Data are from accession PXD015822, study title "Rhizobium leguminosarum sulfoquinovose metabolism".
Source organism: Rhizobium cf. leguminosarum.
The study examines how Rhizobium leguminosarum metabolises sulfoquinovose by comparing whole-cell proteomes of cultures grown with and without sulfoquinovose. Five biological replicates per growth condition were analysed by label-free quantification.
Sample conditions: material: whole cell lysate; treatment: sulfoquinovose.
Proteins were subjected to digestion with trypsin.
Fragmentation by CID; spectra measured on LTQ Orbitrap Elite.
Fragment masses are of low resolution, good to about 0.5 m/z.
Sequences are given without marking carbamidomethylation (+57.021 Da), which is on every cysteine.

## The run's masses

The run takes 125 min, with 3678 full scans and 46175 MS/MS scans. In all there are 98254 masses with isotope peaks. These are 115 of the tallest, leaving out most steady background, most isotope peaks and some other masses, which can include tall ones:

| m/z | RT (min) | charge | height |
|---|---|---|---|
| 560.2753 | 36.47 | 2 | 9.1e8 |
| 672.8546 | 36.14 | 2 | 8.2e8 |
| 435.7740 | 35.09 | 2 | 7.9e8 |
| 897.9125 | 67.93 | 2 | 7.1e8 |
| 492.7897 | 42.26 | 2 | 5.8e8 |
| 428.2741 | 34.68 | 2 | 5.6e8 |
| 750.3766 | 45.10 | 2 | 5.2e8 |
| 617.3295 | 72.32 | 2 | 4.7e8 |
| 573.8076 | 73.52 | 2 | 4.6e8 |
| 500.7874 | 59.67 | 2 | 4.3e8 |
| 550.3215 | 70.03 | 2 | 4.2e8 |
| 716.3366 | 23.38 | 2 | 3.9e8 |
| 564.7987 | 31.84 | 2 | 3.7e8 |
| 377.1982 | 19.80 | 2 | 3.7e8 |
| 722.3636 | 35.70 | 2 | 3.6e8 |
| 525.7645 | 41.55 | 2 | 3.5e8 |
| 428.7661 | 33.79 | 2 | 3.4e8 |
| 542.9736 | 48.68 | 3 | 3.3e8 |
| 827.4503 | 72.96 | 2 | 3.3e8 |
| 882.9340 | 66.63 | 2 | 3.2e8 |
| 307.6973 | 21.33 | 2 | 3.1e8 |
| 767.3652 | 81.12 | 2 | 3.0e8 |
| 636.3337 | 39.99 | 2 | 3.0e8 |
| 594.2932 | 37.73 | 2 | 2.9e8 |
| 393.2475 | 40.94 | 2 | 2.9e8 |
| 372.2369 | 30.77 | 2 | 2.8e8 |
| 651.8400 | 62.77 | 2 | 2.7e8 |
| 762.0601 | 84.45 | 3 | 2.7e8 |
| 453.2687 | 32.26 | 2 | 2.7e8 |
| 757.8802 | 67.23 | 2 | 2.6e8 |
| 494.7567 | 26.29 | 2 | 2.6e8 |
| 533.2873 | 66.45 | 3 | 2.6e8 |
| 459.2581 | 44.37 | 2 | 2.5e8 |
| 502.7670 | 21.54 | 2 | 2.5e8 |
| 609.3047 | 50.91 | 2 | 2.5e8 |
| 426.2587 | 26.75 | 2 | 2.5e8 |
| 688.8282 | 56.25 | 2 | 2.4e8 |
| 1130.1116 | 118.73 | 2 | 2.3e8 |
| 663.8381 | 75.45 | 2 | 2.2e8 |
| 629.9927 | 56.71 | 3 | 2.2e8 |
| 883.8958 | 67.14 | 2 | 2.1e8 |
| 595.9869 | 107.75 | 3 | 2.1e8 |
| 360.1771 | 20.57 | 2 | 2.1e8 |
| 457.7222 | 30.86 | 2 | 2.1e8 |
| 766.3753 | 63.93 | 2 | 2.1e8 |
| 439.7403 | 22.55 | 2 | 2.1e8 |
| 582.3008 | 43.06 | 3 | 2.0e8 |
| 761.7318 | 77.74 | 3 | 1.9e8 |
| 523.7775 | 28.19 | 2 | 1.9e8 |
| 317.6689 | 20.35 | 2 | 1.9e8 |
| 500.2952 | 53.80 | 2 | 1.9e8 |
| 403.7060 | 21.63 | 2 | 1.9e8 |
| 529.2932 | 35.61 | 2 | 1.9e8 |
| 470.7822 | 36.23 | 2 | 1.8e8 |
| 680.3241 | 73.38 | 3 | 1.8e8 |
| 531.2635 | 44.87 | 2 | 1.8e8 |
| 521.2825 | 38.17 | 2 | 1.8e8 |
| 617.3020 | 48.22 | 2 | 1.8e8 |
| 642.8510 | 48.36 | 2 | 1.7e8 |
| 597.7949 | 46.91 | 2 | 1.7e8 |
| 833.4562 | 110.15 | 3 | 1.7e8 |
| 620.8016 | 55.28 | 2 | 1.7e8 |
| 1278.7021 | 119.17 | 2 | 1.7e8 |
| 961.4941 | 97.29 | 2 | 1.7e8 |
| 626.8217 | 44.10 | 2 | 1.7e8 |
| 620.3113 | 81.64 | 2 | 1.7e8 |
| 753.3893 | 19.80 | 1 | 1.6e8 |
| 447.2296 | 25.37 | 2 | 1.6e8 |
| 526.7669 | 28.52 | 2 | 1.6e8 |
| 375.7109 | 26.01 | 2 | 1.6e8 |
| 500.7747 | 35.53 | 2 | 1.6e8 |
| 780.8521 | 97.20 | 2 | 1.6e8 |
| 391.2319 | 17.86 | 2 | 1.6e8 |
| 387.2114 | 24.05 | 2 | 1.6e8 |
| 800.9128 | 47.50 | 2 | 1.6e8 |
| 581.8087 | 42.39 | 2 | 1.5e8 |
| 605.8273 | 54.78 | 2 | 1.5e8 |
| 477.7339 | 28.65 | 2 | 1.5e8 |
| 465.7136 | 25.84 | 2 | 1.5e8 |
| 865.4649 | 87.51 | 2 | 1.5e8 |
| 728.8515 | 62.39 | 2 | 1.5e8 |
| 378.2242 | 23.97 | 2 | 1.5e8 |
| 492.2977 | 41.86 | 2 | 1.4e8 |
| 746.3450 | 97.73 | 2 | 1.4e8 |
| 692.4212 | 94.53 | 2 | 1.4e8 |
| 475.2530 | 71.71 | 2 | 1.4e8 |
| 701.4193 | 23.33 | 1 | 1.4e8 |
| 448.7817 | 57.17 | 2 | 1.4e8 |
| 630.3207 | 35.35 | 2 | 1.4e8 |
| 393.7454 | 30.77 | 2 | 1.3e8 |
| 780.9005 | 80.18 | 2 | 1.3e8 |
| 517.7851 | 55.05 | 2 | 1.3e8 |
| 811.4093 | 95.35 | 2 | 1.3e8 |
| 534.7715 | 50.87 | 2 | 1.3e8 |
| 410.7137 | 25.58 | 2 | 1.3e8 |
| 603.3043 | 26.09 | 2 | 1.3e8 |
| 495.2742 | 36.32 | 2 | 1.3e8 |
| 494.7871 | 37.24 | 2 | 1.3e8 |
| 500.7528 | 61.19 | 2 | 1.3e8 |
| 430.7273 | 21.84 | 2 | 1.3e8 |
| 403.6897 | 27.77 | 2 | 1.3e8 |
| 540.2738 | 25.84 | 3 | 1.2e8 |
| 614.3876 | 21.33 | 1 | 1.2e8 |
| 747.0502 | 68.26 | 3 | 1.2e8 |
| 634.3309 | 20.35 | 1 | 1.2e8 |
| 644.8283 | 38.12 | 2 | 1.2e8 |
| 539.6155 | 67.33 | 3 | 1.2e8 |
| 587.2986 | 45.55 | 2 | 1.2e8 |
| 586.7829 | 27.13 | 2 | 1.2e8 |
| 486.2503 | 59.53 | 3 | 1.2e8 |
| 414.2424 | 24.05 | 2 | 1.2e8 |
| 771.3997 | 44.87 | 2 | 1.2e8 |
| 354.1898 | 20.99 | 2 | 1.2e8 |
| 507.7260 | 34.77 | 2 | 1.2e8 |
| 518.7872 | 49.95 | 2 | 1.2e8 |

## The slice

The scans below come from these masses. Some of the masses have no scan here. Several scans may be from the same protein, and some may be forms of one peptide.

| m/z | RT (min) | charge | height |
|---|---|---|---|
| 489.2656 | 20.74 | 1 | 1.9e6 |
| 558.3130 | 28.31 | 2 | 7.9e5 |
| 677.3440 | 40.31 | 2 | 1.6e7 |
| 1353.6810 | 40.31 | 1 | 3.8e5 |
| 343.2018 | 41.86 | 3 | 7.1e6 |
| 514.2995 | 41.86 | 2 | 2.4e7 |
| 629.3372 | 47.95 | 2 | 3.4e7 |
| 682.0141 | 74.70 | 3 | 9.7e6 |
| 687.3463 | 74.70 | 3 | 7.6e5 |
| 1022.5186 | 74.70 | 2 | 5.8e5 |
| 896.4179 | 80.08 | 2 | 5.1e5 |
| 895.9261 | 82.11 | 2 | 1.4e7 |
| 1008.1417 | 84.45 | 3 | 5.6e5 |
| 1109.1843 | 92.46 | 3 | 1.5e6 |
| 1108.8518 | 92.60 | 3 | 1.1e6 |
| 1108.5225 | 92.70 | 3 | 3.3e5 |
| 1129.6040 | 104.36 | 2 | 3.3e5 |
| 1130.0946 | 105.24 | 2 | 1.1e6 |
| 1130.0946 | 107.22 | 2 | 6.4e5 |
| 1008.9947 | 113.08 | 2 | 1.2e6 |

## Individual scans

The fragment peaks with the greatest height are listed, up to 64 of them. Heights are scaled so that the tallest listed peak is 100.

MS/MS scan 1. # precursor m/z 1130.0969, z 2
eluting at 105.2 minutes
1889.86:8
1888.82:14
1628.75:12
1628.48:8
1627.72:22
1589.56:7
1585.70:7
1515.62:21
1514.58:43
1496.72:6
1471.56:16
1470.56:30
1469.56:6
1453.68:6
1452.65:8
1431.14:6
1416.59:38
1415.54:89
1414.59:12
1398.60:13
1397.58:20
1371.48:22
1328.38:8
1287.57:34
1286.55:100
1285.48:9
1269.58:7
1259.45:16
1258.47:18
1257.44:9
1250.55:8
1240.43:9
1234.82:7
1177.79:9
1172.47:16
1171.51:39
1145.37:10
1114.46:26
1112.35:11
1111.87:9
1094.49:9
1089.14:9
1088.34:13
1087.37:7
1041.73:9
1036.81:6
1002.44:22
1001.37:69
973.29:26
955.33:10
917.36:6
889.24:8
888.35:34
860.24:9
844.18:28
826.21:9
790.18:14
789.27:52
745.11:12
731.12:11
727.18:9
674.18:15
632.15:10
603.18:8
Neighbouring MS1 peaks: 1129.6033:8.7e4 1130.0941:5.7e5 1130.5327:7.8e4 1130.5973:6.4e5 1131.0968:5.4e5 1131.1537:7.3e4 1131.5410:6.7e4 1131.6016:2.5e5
Assigned peaks: 603.18 = y6, 674.18 = y7, 789.27 = y8, 888.35 = y9, 1001.37 = y10, 1114.46 = y11, 1171.51 = y12, 1286.55 = y13, 1415.54 = y14, 1514.58 = y15, 1627.72 = y16, 1888.82 = y19, 1036.81 = y21^2, 1094.49 = y22^2, 632.15 = b7, 745.11 = b8, 844.18 = b9, 973.29 = b10, 1088.34 = b11, 1145.37 = b12, 1258.47 = b13, 1371.48 = b14, 1470.56 = b15, 1585.70 = b16, 1269.58 = y13-NH3, 1397.58 = y14-H2O, 1496.72 = y15-H2O, 727.18 = b8-H2O, 826.21 = b9-H2O, 955.33 = b10-H2O, 1240.43 = b13-H2O, 1452.65 = b15-H2O, 790.18 = y8 13C, 889.24 = y9 13C, 1002.44 = y10 13C, 1089.14 = b11 13C, 1172.47 = y12 13C, 1259.45 = b13 13C, 1287.57 = y13 13C, 1398.60 = y14-H2O 13C, 1416.59 = y14 13C, 1471.56 = b15 13C, 1515.62 = y15 13C, 1889.86 = y19 13C
First choice: ADAIGGFLVEN[Deamidated]GILVDANGTALK - near certain, 98%

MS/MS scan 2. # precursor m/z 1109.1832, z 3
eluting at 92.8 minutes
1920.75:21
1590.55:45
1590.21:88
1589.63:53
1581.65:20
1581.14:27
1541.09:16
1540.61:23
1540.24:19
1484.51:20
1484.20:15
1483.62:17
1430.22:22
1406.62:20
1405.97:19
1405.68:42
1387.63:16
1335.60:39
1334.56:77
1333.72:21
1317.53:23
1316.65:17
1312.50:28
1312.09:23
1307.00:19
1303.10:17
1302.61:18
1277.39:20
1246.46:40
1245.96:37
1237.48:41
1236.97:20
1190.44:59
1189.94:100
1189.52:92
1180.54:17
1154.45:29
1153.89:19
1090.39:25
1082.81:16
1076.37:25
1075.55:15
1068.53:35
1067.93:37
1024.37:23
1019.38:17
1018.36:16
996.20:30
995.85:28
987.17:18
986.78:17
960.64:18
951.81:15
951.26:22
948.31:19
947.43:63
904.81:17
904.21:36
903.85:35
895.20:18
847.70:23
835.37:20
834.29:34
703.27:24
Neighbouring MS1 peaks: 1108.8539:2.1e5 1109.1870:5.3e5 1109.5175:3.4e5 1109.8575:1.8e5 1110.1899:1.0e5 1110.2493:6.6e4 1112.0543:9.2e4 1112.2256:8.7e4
Assigned peaks: 703.27 = y6, 834.29 = y7, 947.43 = y8, 1018.36 = y9, 1075.55 = y10, 1334.56 = y13, 1405.68 = y14, 847.70 = b15^2, 904.21 = b16^2, 960.64 = b17^2, 996.20 = b18^2, 1024.37 = b19^2, 1067.93 = b20^2, 1154.45 = b22^2, 1189.94 = b23^2, 1246.46 = b24^2, 1483.62 = b28^2, 1540.61 = b29^2, 1590.21 = b30^2, 1316.65 = y13-H2O, 1317.53 = y13-NH3, 1387.63 = y14-H2O, 1333.72 = y25-H2O^2, 1180.54 = b23-H2O^2, 1236.97 = b24-H2O^2, 1302.61 = b25-H2O^2, 1277.39 = y12 or a12, 835.37 = y7 13C, 948.31 = y8 13C, 1335.60 = y13 13C
First choice: GYAYSVDHPDEACDLLIAGSN[Deamidated]GALMNTELVK with an M+1 precursor - very likely, 90%

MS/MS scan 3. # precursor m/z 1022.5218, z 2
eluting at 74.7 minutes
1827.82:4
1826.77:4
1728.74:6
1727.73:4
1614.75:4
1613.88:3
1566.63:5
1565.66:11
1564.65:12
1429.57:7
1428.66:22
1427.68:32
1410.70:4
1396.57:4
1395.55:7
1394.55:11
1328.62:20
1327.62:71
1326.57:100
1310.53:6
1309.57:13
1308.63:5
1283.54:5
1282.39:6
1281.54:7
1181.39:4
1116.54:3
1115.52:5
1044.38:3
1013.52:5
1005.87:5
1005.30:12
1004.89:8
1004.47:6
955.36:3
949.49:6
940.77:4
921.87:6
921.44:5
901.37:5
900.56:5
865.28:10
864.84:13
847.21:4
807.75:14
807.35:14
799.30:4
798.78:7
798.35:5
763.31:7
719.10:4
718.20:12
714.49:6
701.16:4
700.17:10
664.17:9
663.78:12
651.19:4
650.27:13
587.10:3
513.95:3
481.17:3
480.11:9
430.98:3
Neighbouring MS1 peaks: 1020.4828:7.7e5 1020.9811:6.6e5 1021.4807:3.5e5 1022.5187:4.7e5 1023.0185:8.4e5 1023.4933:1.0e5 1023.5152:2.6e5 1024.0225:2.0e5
Assigned peaks: 480.11 = y4, 650.27 = y6, 763.31 = y7, 900.56 = y8, 1115.52 = y10, 1326.57 = y12, 663.78 = y12^2, 1427.68 = y13, 714.49 = y13^2, 1613.88 = y14, 807.35 = y14^2, 1728.74 = y15, 865.28 = y15^2, 921.44 = y16^2, 430.98 = b4, 718.20 = b6, 1281.54 = b11, 1394.55 = b12, 1564.65 = b14, 1727.73 = b15, 1826.77 = b16, 1308.63 = y12-H2O, 1309.57 = y12-NH3, 1410.70 = y13-NH3, 700.17 = b6-H2O, 481.17 = y4 13C, 651.19 = y6 13C, 719.10 = b6 13C, 1116.54 = y10 13C, 1282.39 = b11 13C, 1310.53 = y12-NH3 13C, 1327.62 = y12 13C, 1395.55 = b12 13C, 1428.66 = y13 13C, 1565.66 = b14 13C, 1827.82 = b16 13C
First choice: MALDWTPNTNHIGIYVAK - near certain, 99%

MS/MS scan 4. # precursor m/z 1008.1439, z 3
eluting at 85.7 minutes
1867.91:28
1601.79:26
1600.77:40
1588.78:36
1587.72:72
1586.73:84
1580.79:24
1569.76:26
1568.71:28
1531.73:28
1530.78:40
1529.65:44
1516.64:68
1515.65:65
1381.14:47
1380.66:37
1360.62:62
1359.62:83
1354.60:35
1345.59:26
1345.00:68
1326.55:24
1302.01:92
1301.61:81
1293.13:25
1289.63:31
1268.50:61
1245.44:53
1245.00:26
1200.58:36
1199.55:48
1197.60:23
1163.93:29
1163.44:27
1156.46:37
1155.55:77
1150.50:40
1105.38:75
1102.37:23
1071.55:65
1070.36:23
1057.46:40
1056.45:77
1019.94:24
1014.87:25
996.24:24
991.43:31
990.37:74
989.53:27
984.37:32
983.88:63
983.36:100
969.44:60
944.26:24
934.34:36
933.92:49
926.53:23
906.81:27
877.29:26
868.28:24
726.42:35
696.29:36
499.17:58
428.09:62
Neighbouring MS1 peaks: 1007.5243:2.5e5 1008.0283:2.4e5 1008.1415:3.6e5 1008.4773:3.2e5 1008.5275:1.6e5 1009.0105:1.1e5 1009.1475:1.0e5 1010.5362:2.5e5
Assigned peaks: 696.29 = y6, 969.44 = y9, 1056.45 = y10, 1155.55 = y11, 1268.50 = y12, 1019.94 = y19^2, 1105.38 = y21^2, 983.36 = b8, 877.29 = b15^2, 933.92 = b16^2, 983.88 = b17^2, 1070.36 = b19^2, 1163.93 = b21^2, 1245.44 = b22^2, 1302.01 = b23^2, 1345.00 = b24^2, 1380.66 = b25^2, 868.28 = b15-H2O^2, 1057.46 = y10 13C, 1156.46 = y11 13C
First choice: FHYSDYGIPDEQTTVIVSSDAYLSASR with an M+1 precursor - near certain, 99%

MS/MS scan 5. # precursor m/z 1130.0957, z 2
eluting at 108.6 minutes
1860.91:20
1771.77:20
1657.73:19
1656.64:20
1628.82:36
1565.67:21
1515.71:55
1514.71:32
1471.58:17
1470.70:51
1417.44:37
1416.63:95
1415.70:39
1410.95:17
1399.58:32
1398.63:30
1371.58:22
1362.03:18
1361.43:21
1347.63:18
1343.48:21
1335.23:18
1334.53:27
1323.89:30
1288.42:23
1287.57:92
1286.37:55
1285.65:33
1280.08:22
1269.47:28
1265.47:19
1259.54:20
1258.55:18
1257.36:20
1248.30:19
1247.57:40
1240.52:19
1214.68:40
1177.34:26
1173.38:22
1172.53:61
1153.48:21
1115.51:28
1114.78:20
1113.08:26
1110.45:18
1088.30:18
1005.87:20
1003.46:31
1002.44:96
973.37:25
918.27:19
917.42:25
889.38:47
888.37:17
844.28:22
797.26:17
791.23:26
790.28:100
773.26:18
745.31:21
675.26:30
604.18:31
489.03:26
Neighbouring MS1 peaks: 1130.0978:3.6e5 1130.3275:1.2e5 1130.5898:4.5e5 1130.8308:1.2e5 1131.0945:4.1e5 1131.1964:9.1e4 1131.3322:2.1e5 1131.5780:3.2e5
The same precursor as scan 1, but 3 min later. A modification may sit on another residue here, which would move the fragments between the two sites. Shared peaks include that scan's b8, b9, b10, y14 and y15.
Assigned peaks: 604.18 = y6, 675.26 = y7, 790.28 = y8, 889.38 = y9, 1002.44 = y10, 1115.51 = y11, 1172.53 = y12, 1415.70 = y14, 1514.71 = y15, 888.37 = y17^2, 745.31 = b8, 844.28 = b9, 973.37 = b10, 773.26 = y8-NH3, 1269.47 = y13-NH3, 1398.63 = y14-NH3, 1240.52 = b13-NH3, 791.23 = y8 13C, 1003.46 = y10 13C, 1173.38 = y12 13C, 1399.58 = y14-NH3 13C
First choice: ADAIGGFLVENGILVDAN[Deamidated]GTALK - very likely, 90%

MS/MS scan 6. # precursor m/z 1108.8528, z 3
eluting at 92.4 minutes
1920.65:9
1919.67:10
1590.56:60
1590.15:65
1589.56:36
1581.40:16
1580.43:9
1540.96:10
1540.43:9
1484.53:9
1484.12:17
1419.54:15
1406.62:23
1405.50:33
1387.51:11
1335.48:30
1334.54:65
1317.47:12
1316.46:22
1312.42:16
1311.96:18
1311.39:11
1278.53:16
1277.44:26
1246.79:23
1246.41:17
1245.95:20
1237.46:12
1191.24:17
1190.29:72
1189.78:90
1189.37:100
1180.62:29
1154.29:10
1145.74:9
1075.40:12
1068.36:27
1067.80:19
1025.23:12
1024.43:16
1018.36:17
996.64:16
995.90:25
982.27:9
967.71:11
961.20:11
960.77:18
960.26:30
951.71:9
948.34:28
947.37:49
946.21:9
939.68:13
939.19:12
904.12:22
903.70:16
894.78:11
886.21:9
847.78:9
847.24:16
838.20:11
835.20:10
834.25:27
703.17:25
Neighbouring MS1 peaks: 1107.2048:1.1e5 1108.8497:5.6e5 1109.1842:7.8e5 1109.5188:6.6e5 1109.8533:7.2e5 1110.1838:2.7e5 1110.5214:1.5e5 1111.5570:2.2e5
Assigned peaks: 834.25 = y7, 947.37 = y8, 1018.36 = y9, 1075.40 = y10, 1277.44 = y12, 1334.54 = y13, 1405.50 = y14, 1580.43 = b14, 847.24 = b15^2, 903.70 = b16^2, 1919.67 = b17, 960.26 = b17^2, 995.90 = b18^2, 1024.43 = b19^2, 1068.36 = b20^2, 1154.29 = b22^2, 1189.37 = b23^2, 1245.95 = b24^2, 1311.96 = b25^2, 1419.54 = b27^2, 1590.15 = b30^2, 1316.46 = y13-H2O, 1387.51 = y14-H2O, 838.20 = b15-H2O^2, 894.78 = b16-H2O^2, 703.17 = y6 or y14^2, 835.20 = y7 13C, 948.34 = y8 13C, 1278.53 = y12 13C, 1335.48 = y13 13C, 1406.62 = y14 13C, 1920.65 = b17 13C
First choice: GYAYSVDHPDEACDLLIAGSN[Deamidated]GALMNTELVK - very likely, 95%

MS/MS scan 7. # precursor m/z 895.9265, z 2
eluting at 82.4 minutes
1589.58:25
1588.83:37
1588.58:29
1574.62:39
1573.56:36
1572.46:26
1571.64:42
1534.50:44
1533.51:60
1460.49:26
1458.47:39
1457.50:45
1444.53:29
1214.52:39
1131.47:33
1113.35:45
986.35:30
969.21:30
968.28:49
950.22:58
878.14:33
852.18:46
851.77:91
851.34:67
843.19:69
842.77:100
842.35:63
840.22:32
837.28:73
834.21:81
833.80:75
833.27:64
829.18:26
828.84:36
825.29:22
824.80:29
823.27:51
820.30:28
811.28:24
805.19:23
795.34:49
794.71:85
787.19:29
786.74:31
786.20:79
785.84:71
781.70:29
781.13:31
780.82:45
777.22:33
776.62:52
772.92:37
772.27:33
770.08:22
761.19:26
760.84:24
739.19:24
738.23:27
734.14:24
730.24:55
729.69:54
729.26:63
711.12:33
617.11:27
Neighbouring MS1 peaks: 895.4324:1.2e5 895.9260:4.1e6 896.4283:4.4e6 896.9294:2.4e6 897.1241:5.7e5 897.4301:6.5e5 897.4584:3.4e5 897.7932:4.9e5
Assigned peaks: 823.27 = y7, 986.35 = y8, 1533.51 = y13, 617.11 = b5, 805.19 = b7, 968.28 = b8, 1131.47 = b9, 738.23 = b12^2, 1588.58 = b13, 969.21 = b8 13C, 1534.50 = y13 13C
First choice: EKPDFSTYYTNELLA - near certain, 99%

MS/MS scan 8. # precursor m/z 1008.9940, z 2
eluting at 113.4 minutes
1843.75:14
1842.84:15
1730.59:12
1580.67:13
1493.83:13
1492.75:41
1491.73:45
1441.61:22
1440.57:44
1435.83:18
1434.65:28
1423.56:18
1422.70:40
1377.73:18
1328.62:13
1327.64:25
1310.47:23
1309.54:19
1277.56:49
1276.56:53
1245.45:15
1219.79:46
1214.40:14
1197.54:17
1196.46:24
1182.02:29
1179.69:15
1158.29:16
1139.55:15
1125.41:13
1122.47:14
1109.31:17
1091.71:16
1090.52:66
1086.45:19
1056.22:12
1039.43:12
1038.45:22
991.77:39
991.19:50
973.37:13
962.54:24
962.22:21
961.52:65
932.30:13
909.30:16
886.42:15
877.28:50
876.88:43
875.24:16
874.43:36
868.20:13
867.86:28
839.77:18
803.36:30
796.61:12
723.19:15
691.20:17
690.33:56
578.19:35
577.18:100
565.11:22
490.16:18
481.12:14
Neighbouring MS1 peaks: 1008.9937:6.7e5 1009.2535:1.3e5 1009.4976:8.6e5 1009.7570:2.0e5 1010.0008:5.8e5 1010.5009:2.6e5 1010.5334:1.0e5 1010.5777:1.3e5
Assigned peaks: 490.16 = y4, 577.18 = y5, 690.33 = y6, 803.36 = y7, 874.43 = y8, 961.52 = y9, 481.12 = y9^2, 1090.52 = y10, 1276.56 = y11, 1377.73 = y12, 1434.65 = y13, 1491.73 = y14, 877.28 = y17^2, 1056.22 = b10, 1214.40 = b12, 1327.64 = b13, 1440.57 = b14, 1842.84 = b18, 565.11 = b6-H2O, 723.19 = b8-H2O, 909.30 = b9-H2O, 1038.45 = b10-H2O, 1125.41 = b11-H2O, 1196.46 = b12-H2O, 1309.54 = b13-H2O, 1580.67 = b16-H2O, 578.19 = y5 13C, 691.20 = y6 13C, 875.24 = y8 13C, 1039.43 = b10-H2O 13C, 1091.71 = y10 13C, 1197.54 = b12-H2O 13C, 1277.56 = y11 13C, 1328.62 = b13 13C, 1435.83 = y13 13C, 1441.61 = b14 13C, 1492.75 = y14 13C, 1843.75 = b18 13C
First choice: TYGGFGGTWESALISAMIR - near certain, 99%

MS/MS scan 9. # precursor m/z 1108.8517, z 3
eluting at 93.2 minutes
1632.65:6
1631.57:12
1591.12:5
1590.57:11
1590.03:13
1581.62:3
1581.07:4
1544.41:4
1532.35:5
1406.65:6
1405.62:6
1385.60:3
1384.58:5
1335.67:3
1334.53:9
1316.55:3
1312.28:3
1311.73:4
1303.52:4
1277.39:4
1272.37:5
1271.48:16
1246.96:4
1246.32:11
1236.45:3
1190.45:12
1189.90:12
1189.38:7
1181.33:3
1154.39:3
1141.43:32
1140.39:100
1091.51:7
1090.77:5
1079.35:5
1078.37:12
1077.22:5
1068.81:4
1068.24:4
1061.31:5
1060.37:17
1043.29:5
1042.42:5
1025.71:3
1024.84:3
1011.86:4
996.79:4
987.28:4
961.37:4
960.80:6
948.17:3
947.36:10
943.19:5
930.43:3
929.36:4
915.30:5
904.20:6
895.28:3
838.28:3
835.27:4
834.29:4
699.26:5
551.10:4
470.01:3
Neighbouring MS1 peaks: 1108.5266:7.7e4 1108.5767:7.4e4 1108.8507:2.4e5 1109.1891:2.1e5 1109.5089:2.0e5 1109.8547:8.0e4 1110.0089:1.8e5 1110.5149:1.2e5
The same precursor as scan 6. Shared peaks include that scan's b24^2, b30^2, y7, y8, y13 and y14.
Assigned peaks: 834.29 = y7, 947.36 = y8, 1190.45 = y11, 1334.53 = y13, 1405.62 = y14, 1631.57 = y16, 1189.90 = b23^2, 1246.32 = b24^2, 1590.03 = b30^2, 929.36 = y8-H2O, 1316.55 = y13-H2O, 948.17 = y8 13C, 1335.67 = y13 13C, 1406.65 = y14 13C, 1632.65 = y16 13C
First choice: GYAYSVDHPDEACDLLIAGSN[Deamidated]GALMNTELVK - very likely, 85%

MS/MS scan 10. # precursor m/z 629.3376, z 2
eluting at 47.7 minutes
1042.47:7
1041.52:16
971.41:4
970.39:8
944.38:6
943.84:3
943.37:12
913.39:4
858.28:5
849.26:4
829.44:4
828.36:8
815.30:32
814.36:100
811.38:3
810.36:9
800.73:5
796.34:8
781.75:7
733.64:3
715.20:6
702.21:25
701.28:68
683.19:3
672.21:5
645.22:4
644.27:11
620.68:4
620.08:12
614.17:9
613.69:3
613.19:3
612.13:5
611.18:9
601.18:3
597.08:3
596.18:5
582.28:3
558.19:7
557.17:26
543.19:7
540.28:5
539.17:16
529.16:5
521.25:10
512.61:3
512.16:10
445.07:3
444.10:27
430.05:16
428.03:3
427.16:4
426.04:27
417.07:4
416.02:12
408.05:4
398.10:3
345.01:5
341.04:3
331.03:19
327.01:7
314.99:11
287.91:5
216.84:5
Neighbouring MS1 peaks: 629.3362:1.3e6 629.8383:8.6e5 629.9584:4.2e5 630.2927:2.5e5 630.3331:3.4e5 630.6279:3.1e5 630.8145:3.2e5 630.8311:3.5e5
Assigned peaks: 314.99 = y3, 430.05 = y4, 543.19 = y5, 644.27 = y6, 701.28 = y7, 814.36 = y8, 913.39 = y9, 970.39 = y10, 1041.52 = y11, 521.25 = y11^2, 345.01 = b4, 444.10 = b5, 557.17 = b6, 614.17 = b7, 715.20 = b8, 828.36 = b9, 943.37 = b10, 683.19 = y7-H2O, 796.34 = y8-H2O, 512.16 = y11-H2O^2, 327.01 = b4-H2O, 426.04 = b5-H2O, 539.17 = b6-H2O, 596.18 = b7-H2O, 810.36 = b9-H2O, 416.02 = a5, 529.16 = a6, 620.08 = precursor-H2O^2, 427.16 = b5-H2O 13C, 445.07 = b5 13C, 540.28 = b6-H2O 13C, 558.19 = b6 13C, 645.22 = y6 13C, 702.21 = y7 13C, 811.38 = b9-H2O 13C, 815.30 = y8 13C, 829.44 = b9 13C, 971.41 = y10 13C, 1042.47 = y11 13C
First choice: SEAGVIGTIDPAK - likely, 65%; alternatively SEAGVIGTLDPAK - long shot, 30%
The I/L forms fit the peaks equally well.

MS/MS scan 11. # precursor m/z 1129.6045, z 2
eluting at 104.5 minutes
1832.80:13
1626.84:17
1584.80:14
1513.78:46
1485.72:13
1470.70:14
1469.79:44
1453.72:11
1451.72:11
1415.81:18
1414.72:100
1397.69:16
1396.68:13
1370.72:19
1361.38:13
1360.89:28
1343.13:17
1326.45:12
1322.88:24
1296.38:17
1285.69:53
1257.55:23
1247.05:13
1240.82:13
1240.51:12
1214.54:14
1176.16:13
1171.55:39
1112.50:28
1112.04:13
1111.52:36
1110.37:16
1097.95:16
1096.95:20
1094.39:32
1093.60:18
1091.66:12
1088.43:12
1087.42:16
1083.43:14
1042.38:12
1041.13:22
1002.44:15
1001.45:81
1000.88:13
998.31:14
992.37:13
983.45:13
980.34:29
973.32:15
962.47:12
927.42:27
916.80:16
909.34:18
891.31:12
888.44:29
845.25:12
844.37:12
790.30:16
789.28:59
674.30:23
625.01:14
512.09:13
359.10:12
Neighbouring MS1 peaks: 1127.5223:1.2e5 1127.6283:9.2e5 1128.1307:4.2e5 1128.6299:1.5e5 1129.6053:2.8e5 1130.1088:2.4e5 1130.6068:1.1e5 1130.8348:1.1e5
Compared with scan 1, this peptide measures about 0.98 Da lighter. Shared peaks include that scan's b9, b10, y7, y8, y9, y10, y12 and y22^2.
Assigned peaks: 674.30 = y7, 789.28 = y8, 888.44 = y9, 1001.45 = y10, 1171.55 = y12, 1285.69 = y13, 1414.72 = y14, 1513.78 = y15, 1626.84 = y16, 1094.39 = y22^2, 844.37 = b9, 973.32 = b10, 1087.42 = b11, 1257.55 = b13, 1370.72 = b14, 1469.79 = b15, 1584.80 = b16, 983.45 = y10-H2O, 1396.68 = y14-H2O, 1397.69 = y14-NH3, 1240.51 = b13-NH3, 1451.72 = b15-H2O, 790.30 = y8 13C, 1002.44 = y10 13C, 1088.43 = b11 13C, 1415.81 = y14 13C, 1470.70 = b15 13C
First choice: ADAIGGFLVENGILVDANGTALK - near certain, 99%

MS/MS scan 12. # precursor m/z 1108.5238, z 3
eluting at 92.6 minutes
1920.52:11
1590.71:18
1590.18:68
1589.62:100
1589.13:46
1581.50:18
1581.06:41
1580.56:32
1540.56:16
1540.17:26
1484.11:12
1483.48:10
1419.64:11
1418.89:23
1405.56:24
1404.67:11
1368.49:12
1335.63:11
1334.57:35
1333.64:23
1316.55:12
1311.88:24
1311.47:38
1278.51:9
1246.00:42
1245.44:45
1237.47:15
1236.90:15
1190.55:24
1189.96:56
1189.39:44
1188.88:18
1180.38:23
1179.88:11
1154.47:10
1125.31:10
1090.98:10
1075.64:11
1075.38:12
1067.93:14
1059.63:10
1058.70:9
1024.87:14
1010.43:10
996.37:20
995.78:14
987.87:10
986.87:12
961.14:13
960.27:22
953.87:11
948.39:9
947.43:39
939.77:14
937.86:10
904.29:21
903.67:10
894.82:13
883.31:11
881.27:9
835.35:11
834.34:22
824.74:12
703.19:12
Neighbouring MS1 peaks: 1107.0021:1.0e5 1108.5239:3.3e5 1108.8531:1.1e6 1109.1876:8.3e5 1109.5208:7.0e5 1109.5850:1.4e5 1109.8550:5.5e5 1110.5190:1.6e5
Relative to scan 9, this peptide measures about 0.98 Da lighter. Recurring here: that scan's b30^2, y7 and y8.
Assigned peaks: 834.34 = y7, 947.43 = y8, 1075.38 = y10, 1333.64 = y13, 1404.67 = y14, 1010.43 = y19^2, 1580.56 = b14, 904.29 = b16^2, 960.27 = b17^2, 996.37 = b18^2, 1024.87 = b19^2, 1067.93 = b20^2, 1125.31 = b21^2, 1188.88 = b23^2, 1245.44 = b24^2, 1311.47 = b25^2, 1368.49 = b26^2, 1418.89 = b27^2, 1483.48 = b28^2, 1540.17 = b29^2, 1589.62 = b30^2, 1316.55 = y13-NH3, 894.82 = b16-H2O^2, 986.87 = b18-H2O^2, 703.19 = y6 or y14^2, 835.35 = y7 13C, 948.39 = y8 13C
First choice: GYAYSVDHPDEACDLLIAGSNGALMNTELVK - near certain, 99%

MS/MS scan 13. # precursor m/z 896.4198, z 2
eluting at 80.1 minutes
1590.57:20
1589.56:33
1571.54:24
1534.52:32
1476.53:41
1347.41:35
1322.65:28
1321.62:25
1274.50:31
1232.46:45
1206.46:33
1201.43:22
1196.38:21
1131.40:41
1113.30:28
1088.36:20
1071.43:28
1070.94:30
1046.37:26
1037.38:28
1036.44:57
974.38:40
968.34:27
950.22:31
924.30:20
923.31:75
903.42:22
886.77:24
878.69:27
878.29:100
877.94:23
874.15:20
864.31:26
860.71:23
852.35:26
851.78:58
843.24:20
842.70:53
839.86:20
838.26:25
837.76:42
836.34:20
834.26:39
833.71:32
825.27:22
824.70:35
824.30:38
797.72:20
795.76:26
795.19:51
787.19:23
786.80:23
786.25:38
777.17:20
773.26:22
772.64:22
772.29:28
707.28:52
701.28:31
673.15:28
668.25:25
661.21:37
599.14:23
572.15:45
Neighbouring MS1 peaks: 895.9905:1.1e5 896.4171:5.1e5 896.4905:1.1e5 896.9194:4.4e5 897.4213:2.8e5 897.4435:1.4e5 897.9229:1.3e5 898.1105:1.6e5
Assigned peaks: 661.21 = y6, 824.30 = y7, 1088.36 = y9, 1322.65 = y11, 1534.52 = y13, 968.34 = b8, 1131.40 = b9, 1232.46 = b10, 1347.41 = b11, 1476.53 = b12, 1589.56 = b13, 851.78 = b14^2, 1071.43 = y9-NH3, 599.14 = b5-H2O, 1113.30 = b9-H2O, 1571.54 = b13-H2O, 1590.57 = b13 13C
First choice: EKPDFSTYYTN[Deamidated]ELLA - near certain, 98%

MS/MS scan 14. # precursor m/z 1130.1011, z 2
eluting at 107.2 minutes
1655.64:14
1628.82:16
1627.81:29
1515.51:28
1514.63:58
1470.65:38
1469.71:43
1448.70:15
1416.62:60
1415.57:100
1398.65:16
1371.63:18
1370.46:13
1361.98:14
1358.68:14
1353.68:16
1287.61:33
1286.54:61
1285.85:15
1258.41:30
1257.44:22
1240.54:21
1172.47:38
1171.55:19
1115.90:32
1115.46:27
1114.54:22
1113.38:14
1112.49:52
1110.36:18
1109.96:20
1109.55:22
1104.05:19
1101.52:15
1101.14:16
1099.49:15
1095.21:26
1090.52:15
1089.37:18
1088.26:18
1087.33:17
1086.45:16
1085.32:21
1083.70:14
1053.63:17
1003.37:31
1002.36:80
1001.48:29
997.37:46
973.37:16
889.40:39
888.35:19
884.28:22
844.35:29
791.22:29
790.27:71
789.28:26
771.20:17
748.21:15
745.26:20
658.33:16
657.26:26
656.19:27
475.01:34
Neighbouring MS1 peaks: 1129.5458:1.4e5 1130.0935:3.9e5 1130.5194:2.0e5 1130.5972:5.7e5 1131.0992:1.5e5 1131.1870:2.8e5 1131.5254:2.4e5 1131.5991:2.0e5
The same precursor as scan 1, but 2 min later. A modification may sit on another residue here, which would move the fragments between the two sites. Shared peaks include that scan's b8, b9, b10, y13, y14, y15 and y16.
Assigned peaks: 790.27 = y8, 889.40 = y9, 1002.36 = y10, 1115.46 = y11, 1172.47 = y12, 1286.54 = y13, 1415.57 = y14, 1514.63 = y15, 1627.81 = y16, 1001.48 = y20^2, 745.26 = b8, 844.35 = b9, 973.37 = b10, 1087.33 = b11, 1257.44 = b13, 1370.46 = b14, 1469.71 = b15, 1655.64 = b17, 1240.54 = b13-NH3, 791.22 = y8 13C, 1003.37 = y10 13C, 1287.61 = y13 13C, 1416.62 = y14 13C, 1470.65 = b15 13C, 1515.51 = y15 13C, 1628.82 = y16 13C
First choice: ADAIGGFLVENGILVDAN[Deamidated]GTALK - very likely, 90%

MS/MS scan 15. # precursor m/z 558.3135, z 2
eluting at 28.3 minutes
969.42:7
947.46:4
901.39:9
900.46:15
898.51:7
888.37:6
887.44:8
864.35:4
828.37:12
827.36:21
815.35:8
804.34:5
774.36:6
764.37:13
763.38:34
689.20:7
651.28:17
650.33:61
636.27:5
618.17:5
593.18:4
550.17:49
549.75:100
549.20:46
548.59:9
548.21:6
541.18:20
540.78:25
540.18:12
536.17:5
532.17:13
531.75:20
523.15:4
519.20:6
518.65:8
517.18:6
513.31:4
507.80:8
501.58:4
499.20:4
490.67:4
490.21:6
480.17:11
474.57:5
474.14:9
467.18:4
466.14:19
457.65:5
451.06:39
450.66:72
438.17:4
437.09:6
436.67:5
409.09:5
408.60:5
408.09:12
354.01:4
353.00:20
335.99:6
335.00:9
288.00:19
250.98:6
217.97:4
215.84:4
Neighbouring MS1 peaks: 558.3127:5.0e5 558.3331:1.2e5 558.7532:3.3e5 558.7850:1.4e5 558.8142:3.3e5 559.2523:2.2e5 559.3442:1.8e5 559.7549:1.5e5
Against scan 3, the neutral mass is about 928.42 Da lighter. Shared peaks include scan 3's y4, y6, y7 and y8. Moved by the same mass: scan 3's b11 to 353.00 (b3 here), b12 to 466.14 (b4 here), b14 to 636.27 (b6 here), b16 to 898.51 (b8 here).
Assigned peaks: 217.97 = y2, 480.17 = y4, 650.33 = y6, 763.38 = y7, 900.46 = y8, 450.66 = y8^2, 507.80 = y9^2, 353.00 = b3, 466.14 = b4, 523.15 = b5, 636.27 = b6, 898.51 = b8, 969.42 = b9, 335.00 = b3-H2O, 618.17 = b6-H2O, 549.20 = precursor-H2O^2, 550.17 = precursor-NH3^2, 354.01 = b3 13C, 467.18 = b4 13C, 651.28 = y6 13C, 764.37 = y7 13C, 901.39 = y8 13C
First choice: TNHIGIYVAK - very likely, 95%

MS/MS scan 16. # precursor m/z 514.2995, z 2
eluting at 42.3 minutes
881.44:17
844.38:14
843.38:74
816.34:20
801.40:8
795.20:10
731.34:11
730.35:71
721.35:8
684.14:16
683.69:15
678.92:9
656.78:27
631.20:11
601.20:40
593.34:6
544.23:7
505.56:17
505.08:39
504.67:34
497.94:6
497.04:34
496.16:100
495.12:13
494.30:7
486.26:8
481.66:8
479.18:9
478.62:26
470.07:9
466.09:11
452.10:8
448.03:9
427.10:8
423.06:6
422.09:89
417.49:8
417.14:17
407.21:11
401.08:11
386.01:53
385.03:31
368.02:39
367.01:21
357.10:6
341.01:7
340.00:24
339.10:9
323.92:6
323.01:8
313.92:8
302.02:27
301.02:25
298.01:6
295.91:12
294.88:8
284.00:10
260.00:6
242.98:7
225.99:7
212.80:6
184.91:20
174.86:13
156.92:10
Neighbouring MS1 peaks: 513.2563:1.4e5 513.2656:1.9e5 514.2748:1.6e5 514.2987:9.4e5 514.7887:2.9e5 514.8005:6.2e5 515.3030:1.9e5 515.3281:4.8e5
Assigned peaks: 260.00 = y2, 407.21 = y3, 544.23 = y4, 601.20 = y5, 730.35 = y6, 843.38 = y7, 422.09 = y7^2, 184.91 = b2, 298.01 = b3, 427.10 = b4, 881.44 = b8, 466.09 = b5-H2O, 593.34 = a6, 505.08 = precursor-H2O^2, 731.34 = y6 13C, 844.38 = y7 13C
First choice: ALIEGHFLK - near certain, 99%

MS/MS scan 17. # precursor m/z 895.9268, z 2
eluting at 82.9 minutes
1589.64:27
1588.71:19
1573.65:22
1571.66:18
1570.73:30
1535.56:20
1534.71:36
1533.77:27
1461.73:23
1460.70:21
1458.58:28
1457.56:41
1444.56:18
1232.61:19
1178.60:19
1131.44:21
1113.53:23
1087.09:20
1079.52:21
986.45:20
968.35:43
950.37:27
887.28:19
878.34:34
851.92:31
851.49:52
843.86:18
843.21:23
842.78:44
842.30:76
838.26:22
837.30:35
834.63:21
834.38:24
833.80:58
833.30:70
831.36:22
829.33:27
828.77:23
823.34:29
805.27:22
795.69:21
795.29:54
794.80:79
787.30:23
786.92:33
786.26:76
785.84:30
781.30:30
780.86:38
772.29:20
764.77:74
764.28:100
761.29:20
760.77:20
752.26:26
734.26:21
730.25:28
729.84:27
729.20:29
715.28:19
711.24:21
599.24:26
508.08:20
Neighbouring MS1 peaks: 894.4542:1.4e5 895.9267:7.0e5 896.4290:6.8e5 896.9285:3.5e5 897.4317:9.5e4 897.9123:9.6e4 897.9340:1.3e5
Same precursor as scan 7. Recurring here: that scan's b7, b8, b9, b13, y7, y8 and y13.
Assigned peaks: 823.34 = y7, 986.45 = y8, 1533.77 = y13, 831.36 = y14^2, 805.27 = b7, 968.35 = b8, 1131.44 = b9, 1232.61 = b10, 1588.71 = b13, 851.49 = b14^2, 599.24 = b5-H2O, 950.37 = b8-H2O, 1113.53 = b9-H2O, 1457.56 = b12-H2O, 1570.73 = b13-H2O
First choice: EKPDFSTYYTNELLA - near certain, 99%

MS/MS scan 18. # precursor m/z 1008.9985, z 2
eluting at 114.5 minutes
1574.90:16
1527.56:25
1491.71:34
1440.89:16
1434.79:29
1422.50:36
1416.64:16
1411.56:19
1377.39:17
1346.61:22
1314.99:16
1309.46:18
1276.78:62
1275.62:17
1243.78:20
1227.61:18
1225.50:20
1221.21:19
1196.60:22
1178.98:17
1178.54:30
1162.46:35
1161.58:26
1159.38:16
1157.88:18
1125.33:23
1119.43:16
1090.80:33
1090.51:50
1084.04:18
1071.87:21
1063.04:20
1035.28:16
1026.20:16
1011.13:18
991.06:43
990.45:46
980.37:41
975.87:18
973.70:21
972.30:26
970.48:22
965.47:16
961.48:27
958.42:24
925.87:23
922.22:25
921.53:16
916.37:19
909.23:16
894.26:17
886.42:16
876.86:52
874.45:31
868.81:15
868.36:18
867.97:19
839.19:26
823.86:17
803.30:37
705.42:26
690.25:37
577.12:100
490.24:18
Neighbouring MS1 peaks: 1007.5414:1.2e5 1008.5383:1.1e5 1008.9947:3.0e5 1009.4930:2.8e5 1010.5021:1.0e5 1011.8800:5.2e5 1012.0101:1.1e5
The same precursor as scan 8. Recurring here: scan 8's y7, y8, y9, y10, y11, y13, y14 and y17^2.
Assigned peaks: 490.24 = y4, 577.12 = y5, 690.25 = y6, 803.30 = y7, 874.45 = y8, 961.48 = y9, 1090.51 = y10, 1276.78 = y11, 1434.79 = y13, 1491.71 = y14, 876.86 = y17^2, 958.42 = y18^2, 1527.56 = b15, 1416.64 = y13-H2O, 909.23 = b9-H2O, 1125.33 = b11-H2O, 1309.46 = b13-H2O
First choice: TYGGFGGTWESALISAMIR - near certain, 99%

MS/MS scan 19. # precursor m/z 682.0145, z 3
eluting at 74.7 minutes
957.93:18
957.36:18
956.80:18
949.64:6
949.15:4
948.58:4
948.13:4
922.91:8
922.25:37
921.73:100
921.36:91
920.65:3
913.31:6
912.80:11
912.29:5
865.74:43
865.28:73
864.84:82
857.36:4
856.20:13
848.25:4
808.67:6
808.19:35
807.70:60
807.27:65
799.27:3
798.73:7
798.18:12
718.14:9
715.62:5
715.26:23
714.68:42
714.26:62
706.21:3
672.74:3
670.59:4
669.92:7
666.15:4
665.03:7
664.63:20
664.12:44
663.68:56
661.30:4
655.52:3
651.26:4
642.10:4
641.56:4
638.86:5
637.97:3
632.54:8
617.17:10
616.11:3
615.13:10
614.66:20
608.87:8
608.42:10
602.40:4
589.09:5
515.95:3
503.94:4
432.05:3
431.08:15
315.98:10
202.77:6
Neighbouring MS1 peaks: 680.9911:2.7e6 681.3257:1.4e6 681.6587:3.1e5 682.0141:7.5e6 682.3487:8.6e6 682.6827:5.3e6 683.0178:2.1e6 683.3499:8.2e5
Same neutral mass as scan 3, in a different charge state and at about the same time. Shared peaks include scan 3's b4, b6, y12^2, y13^2, y14^2, y15^2 and y16^2.
Assigned peaks: 615.13 = y11^2, 663.68 = y12^2, 714.26 = y13^2, 807.27 = y14^2, 865.28 = y15^2, 921.73 = y16^2, 956.80 = y17^2, 315.98 = b3, 431.08 = b4, 617.17 = b5, 718.14 = b6, 432.05 = b4 13C
First choice: MALDWTPNTNHIGIYVAK - near certain, 99%

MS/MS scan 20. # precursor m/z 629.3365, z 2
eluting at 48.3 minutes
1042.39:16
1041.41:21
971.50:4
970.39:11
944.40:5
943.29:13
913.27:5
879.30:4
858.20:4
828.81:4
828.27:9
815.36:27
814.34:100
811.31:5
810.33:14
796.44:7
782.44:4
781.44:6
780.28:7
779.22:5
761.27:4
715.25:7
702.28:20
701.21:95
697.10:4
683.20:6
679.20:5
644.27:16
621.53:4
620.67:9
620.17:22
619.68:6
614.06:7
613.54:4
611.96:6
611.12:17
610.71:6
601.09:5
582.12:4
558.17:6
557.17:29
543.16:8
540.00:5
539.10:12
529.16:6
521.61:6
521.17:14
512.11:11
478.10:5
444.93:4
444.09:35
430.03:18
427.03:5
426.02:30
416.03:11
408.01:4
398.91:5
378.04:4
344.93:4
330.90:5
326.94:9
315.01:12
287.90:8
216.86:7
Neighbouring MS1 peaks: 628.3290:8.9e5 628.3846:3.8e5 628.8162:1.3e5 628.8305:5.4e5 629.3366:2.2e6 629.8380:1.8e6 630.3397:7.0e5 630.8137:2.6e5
Assigned peaks: 315.01 = y3, 430.03 = y4, 543.16 = y5, 644.27 = y6, 701.21 = y7, 814.34 = y8, 970.39 = y10, 1041.41 = y11, 521.17 = y11^2, 216.86 = b2, 287.90 = b3, 344.93 = b4, 444.09 = b5, 557.17 = b6, 614.06 = b7, 715.25 = b8, 828.27 = b9, 943.29 = b10, 683.20 = y7-H2O, 512.11 = y11-H2O^2, 326.94 = b4-H2O, 426.02 = b5-H2O, 539.10 = b6-H2O, 697.10 = b8-H2O, 810.33 = b9-H2O, 416.03 = a5, 529.16 = a6, 620.17 = precursor-H2O^2, 444.93 = b5 13C, 540.00 = b6-H2O 13C, 558.17 = b6 13C, 702.28 = y7 13C, 811.31 = b9-H2O 13C, 815.36 = y8 13C, 944.40 = b10 13C, 971.50 = y10 13C, 1042.39 = y11 13C
First choice: SEAGVIGTIDPAK - likely, 65%; alternatively SEAGVIGTLDPAK - long shot, 30%
The I/L forms fit the peaks equally well.

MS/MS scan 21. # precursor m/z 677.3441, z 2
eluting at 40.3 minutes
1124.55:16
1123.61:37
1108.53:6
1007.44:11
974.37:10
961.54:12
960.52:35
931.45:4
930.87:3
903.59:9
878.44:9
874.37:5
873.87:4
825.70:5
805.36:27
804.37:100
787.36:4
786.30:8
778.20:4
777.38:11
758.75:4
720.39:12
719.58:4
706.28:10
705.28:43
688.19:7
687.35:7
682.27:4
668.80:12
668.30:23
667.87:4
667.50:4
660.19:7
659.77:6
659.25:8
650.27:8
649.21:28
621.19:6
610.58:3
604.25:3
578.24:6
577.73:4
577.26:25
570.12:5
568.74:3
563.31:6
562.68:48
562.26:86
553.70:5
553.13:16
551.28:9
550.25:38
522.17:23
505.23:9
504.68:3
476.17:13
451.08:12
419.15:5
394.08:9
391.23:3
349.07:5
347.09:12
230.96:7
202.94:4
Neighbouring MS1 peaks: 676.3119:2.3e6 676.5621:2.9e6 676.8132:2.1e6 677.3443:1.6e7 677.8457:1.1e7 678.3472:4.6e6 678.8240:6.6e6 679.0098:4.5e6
Assigned peaks: 347.09 = y3, 476.17 = y4, 577.26 = y5, 705.28 = y6, 804.37 = y7, 903.59 = y8, 960.52 = y9, 1123.61 = y10, 562.26 = y10^2, 230.96 = b2, 394.08 = b3, 451.08 = b4, 550.25 = b5, 649.21 = b6, 777.38 = b7, 878.44 = b8, 1007.44 = b9, 1108.53 = b10, 687.35 = y6-H2O, 786.30 = y7-H2O, 522.17 = a5, 668.30 = precursor-H2O^2, 551.28 = b5 13C, 650.27 = b6 13C, 706.28 = y6 13C, 778.20 = b7 13C, 805.36 = y7 13C, 961.54 = y9 13C, 1124.55 = y10 13C
First choice: MVYGVVQTETAR - near certain, 99%

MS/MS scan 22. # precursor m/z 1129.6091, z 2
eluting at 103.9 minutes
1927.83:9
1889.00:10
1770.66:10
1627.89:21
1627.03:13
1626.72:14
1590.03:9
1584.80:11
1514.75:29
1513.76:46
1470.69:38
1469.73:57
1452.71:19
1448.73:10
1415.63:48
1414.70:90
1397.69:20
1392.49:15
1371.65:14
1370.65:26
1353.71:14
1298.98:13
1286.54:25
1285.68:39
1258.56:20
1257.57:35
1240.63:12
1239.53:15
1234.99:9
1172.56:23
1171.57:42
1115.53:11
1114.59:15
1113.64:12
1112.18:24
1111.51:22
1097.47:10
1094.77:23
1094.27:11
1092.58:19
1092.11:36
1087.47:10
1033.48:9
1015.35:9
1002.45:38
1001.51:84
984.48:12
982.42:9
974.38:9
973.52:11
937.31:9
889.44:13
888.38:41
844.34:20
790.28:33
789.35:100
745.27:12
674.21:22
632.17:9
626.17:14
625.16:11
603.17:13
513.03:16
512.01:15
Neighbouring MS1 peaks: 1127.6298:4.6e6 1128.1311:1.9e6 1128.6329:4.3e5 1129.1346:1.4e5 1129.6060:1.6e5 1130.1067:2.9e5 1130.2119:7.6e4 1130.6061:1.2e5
Same precursor as scan 11. Shared peaks include scan 11's y9, y10, y12, y13, y14, y15, y16 and y22^2.
Assigned peaks: 603.17 = y6, 674.21 = y7, 789.35 = y8, 888.38 = y9, 1001.51 = y10, 1114.59 = y11, 1171.57 = y12, 1285.68 = y13, 1414.70 = y14, 1513.76 = y15, 1626.72 = y16, 1094.27 = y22^2, 632.17 = b7, 745.27 = b8, 844.34 = b9, 973.52 = b10, 1087.47 = b11, 1257.57 = b13, 1370.65 = b14, 1469.73 = b15, 1584.80 = b16, 1927.83 = b20, 984.48 = y10-NH3, 1397.69 = y14-NH3, 1239.53 = b13-H2O, 1353.71 = b14-NH3, 1452.71 = b15-NH3, 790.28 = y8 13C, 889.44 = y9 13C, 1002.45 = y10 13C, 1115.53 = y11 13C, 1172.56 = y12 13C, 1240.63 = b13-H2O 13C, 1258.56 = b13 13C, 1286.54 = y13 13C, 1371.65 = b14 13C, 1415.63 = y14 13C, 1470.69 = b15 13C, 1514.75 = y15 13C
First choice: ADAIGGFLVENGILVDANGTALK - near certain, 99%

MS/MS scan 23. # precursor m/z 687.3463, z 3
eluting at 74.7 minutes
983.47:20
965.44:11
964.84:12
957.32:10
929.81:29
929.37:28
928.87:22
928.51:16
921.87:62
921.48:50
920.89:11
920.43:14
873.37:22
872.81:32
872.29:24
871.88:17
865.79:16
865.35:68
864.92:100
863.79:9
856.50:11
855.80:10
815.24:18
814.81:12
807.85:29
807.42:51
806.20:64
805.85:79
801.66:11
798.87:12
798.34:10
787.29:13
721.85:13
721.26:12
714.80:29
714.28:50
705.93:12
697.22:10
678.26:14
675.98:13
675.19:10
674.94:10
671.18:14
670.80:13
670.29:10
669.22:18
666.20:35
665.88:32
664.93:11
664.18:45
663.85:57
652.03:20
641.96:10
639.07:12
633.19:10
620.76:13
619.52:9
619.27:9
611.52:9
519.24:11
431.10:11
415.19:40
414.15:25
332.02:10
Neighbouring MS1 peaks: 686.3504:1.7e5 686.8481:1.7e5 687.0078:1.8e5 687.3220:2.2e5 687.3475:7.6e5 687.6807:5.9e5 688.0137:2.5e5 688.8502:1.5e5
Against scan 3, the neutral mass is about 15.99 Da heavier. Shared peaks include that scan's y12^2, y13^2, y15^2 and y16^2.
Assigned peaks: 663.85 = y12^2, 714.28 = y13^2, 864.92 = y15^2, 921.48 = y16^2, 332.02 = b3, 633.19 = b5, 872.81 = b15^2, 957.32 = y17^2 or b17^2
First choice: M[Oxidation]ALDWTPNTNHIGIYVAK - near certain, 98%

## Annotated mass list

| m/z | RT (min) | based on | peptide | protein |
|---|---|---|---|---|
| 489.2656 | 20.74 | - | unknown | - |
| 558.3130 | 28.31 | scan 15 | TNHIGIYVAK | Thiamine pyrimidine synthase (A0A7Y2R831) |
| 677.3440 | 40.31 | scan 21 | MVYGVVQTETAR | Thiamine pyrimidine synthase (A0A7Y2R831) |
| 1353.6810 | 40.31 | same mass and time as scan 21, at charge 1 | MVYGVVQTETAR | Thiamine pyrimidine synthase (A0A7Y2R831) |
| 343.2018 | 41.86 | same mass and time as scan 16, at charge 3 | ALIEGHFLK | Thiamine pyrimidine synthase (A0A7Y2R831) |
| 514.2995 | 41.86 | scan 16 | ALIEGHFLK | Thiamine pyrimidine synthase (A0A7Y2R831) |
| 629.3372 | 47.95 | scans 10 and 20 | SEAGVIGTIDPAK (I or L uncertain) | Thiamine pyrimidine synthase (A0A7Y2R831) |
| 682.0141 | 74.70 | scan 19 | MALDWTPNTNHIGIYVAK | Thiamine pyrimidine synthase (A0A7Y2R831) |
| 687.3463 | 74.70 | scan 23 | M[Oxidation]ALDWTPNTNHIGIYVAK | Thiamine pyrimidine synthase (A0A7Y2R831) |
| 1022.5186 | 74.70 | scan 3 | MALDWTPNTNHIGIYVAK | Thiamine pyrimidine synthase (A0A7Y2R831) |
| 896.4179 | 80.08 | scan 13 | EKPDFSTYYTN[Deamidated]ELLA | Thiamine pyrimidine synthase (A0A7Y2R831) |
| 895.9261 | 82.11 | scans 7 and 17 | EKPDFSTYYTNELLA | Thiamine pyrimidine synthase (A0A7Y2R831) |
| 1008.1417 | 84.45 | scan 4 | FHYSDYGIPDEQTTVIVSSDAYLSASR with an M+1 precursor | Thiamine pyrimidine synthase (A0A7Y2R831) |
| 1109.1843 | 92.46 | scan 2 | GYAYSVDHPDEACDLLIAGSN[Deamidated]GALMNTELVK with an M+1 precursor | Thiamine pyrimidine synthase (A0A7Y2R831) |
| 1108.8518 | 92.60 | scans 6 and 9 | GYAYSVDHPDEACDLLIAGSN[Deamidated]GALMNTELVK | Thiamine pyrimidine synthase (A0A7Y2R831) |
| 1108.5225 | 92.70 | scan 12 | GYAYSVDHPDEACDLLIAGSNGALMNTELVK | Thiamine pyrimidine synthase (A0A7Y2R831) |
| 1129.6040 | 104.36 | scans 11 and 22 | ADAIGGFLVENGILVDANGTALK | Thiamine pyrimidine synthase (A0A7Y2R831) |
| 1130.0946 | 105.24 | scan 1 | ADAIGGFLVEN[Deamidated]GILVDANGTALK | Thiamine pyrimidine synthase (A0A7Y2R831) |
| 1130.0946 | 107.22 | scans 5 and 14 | ADAIGGFLVENGILVDAN[Deamidated]GTALK | Thiamine pyrimidine synthase (A0A7Y2R831) |
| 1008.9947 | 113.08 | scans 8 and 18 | TYGGFGGTWESALISAMIR | Thiamine pyrimidine synthase (A0A7Y2R831) |

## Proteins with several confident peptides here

- Scans 1, 2, 3, 4, 5, 6, 7, 8, 9, 10, 11, 12, 13, 14, 15, 16, 17, 18, 19, 20, 21, 22 and 23: 10 peptides of Thiamine pyrimidine synthase (HLI17_22955, A0A7Y2R831, Rhizobium laguerreae). These scans cover residues 34-51, 104-115, 135-153, 203-229, 242-272 and 277-336 of its 336 residues.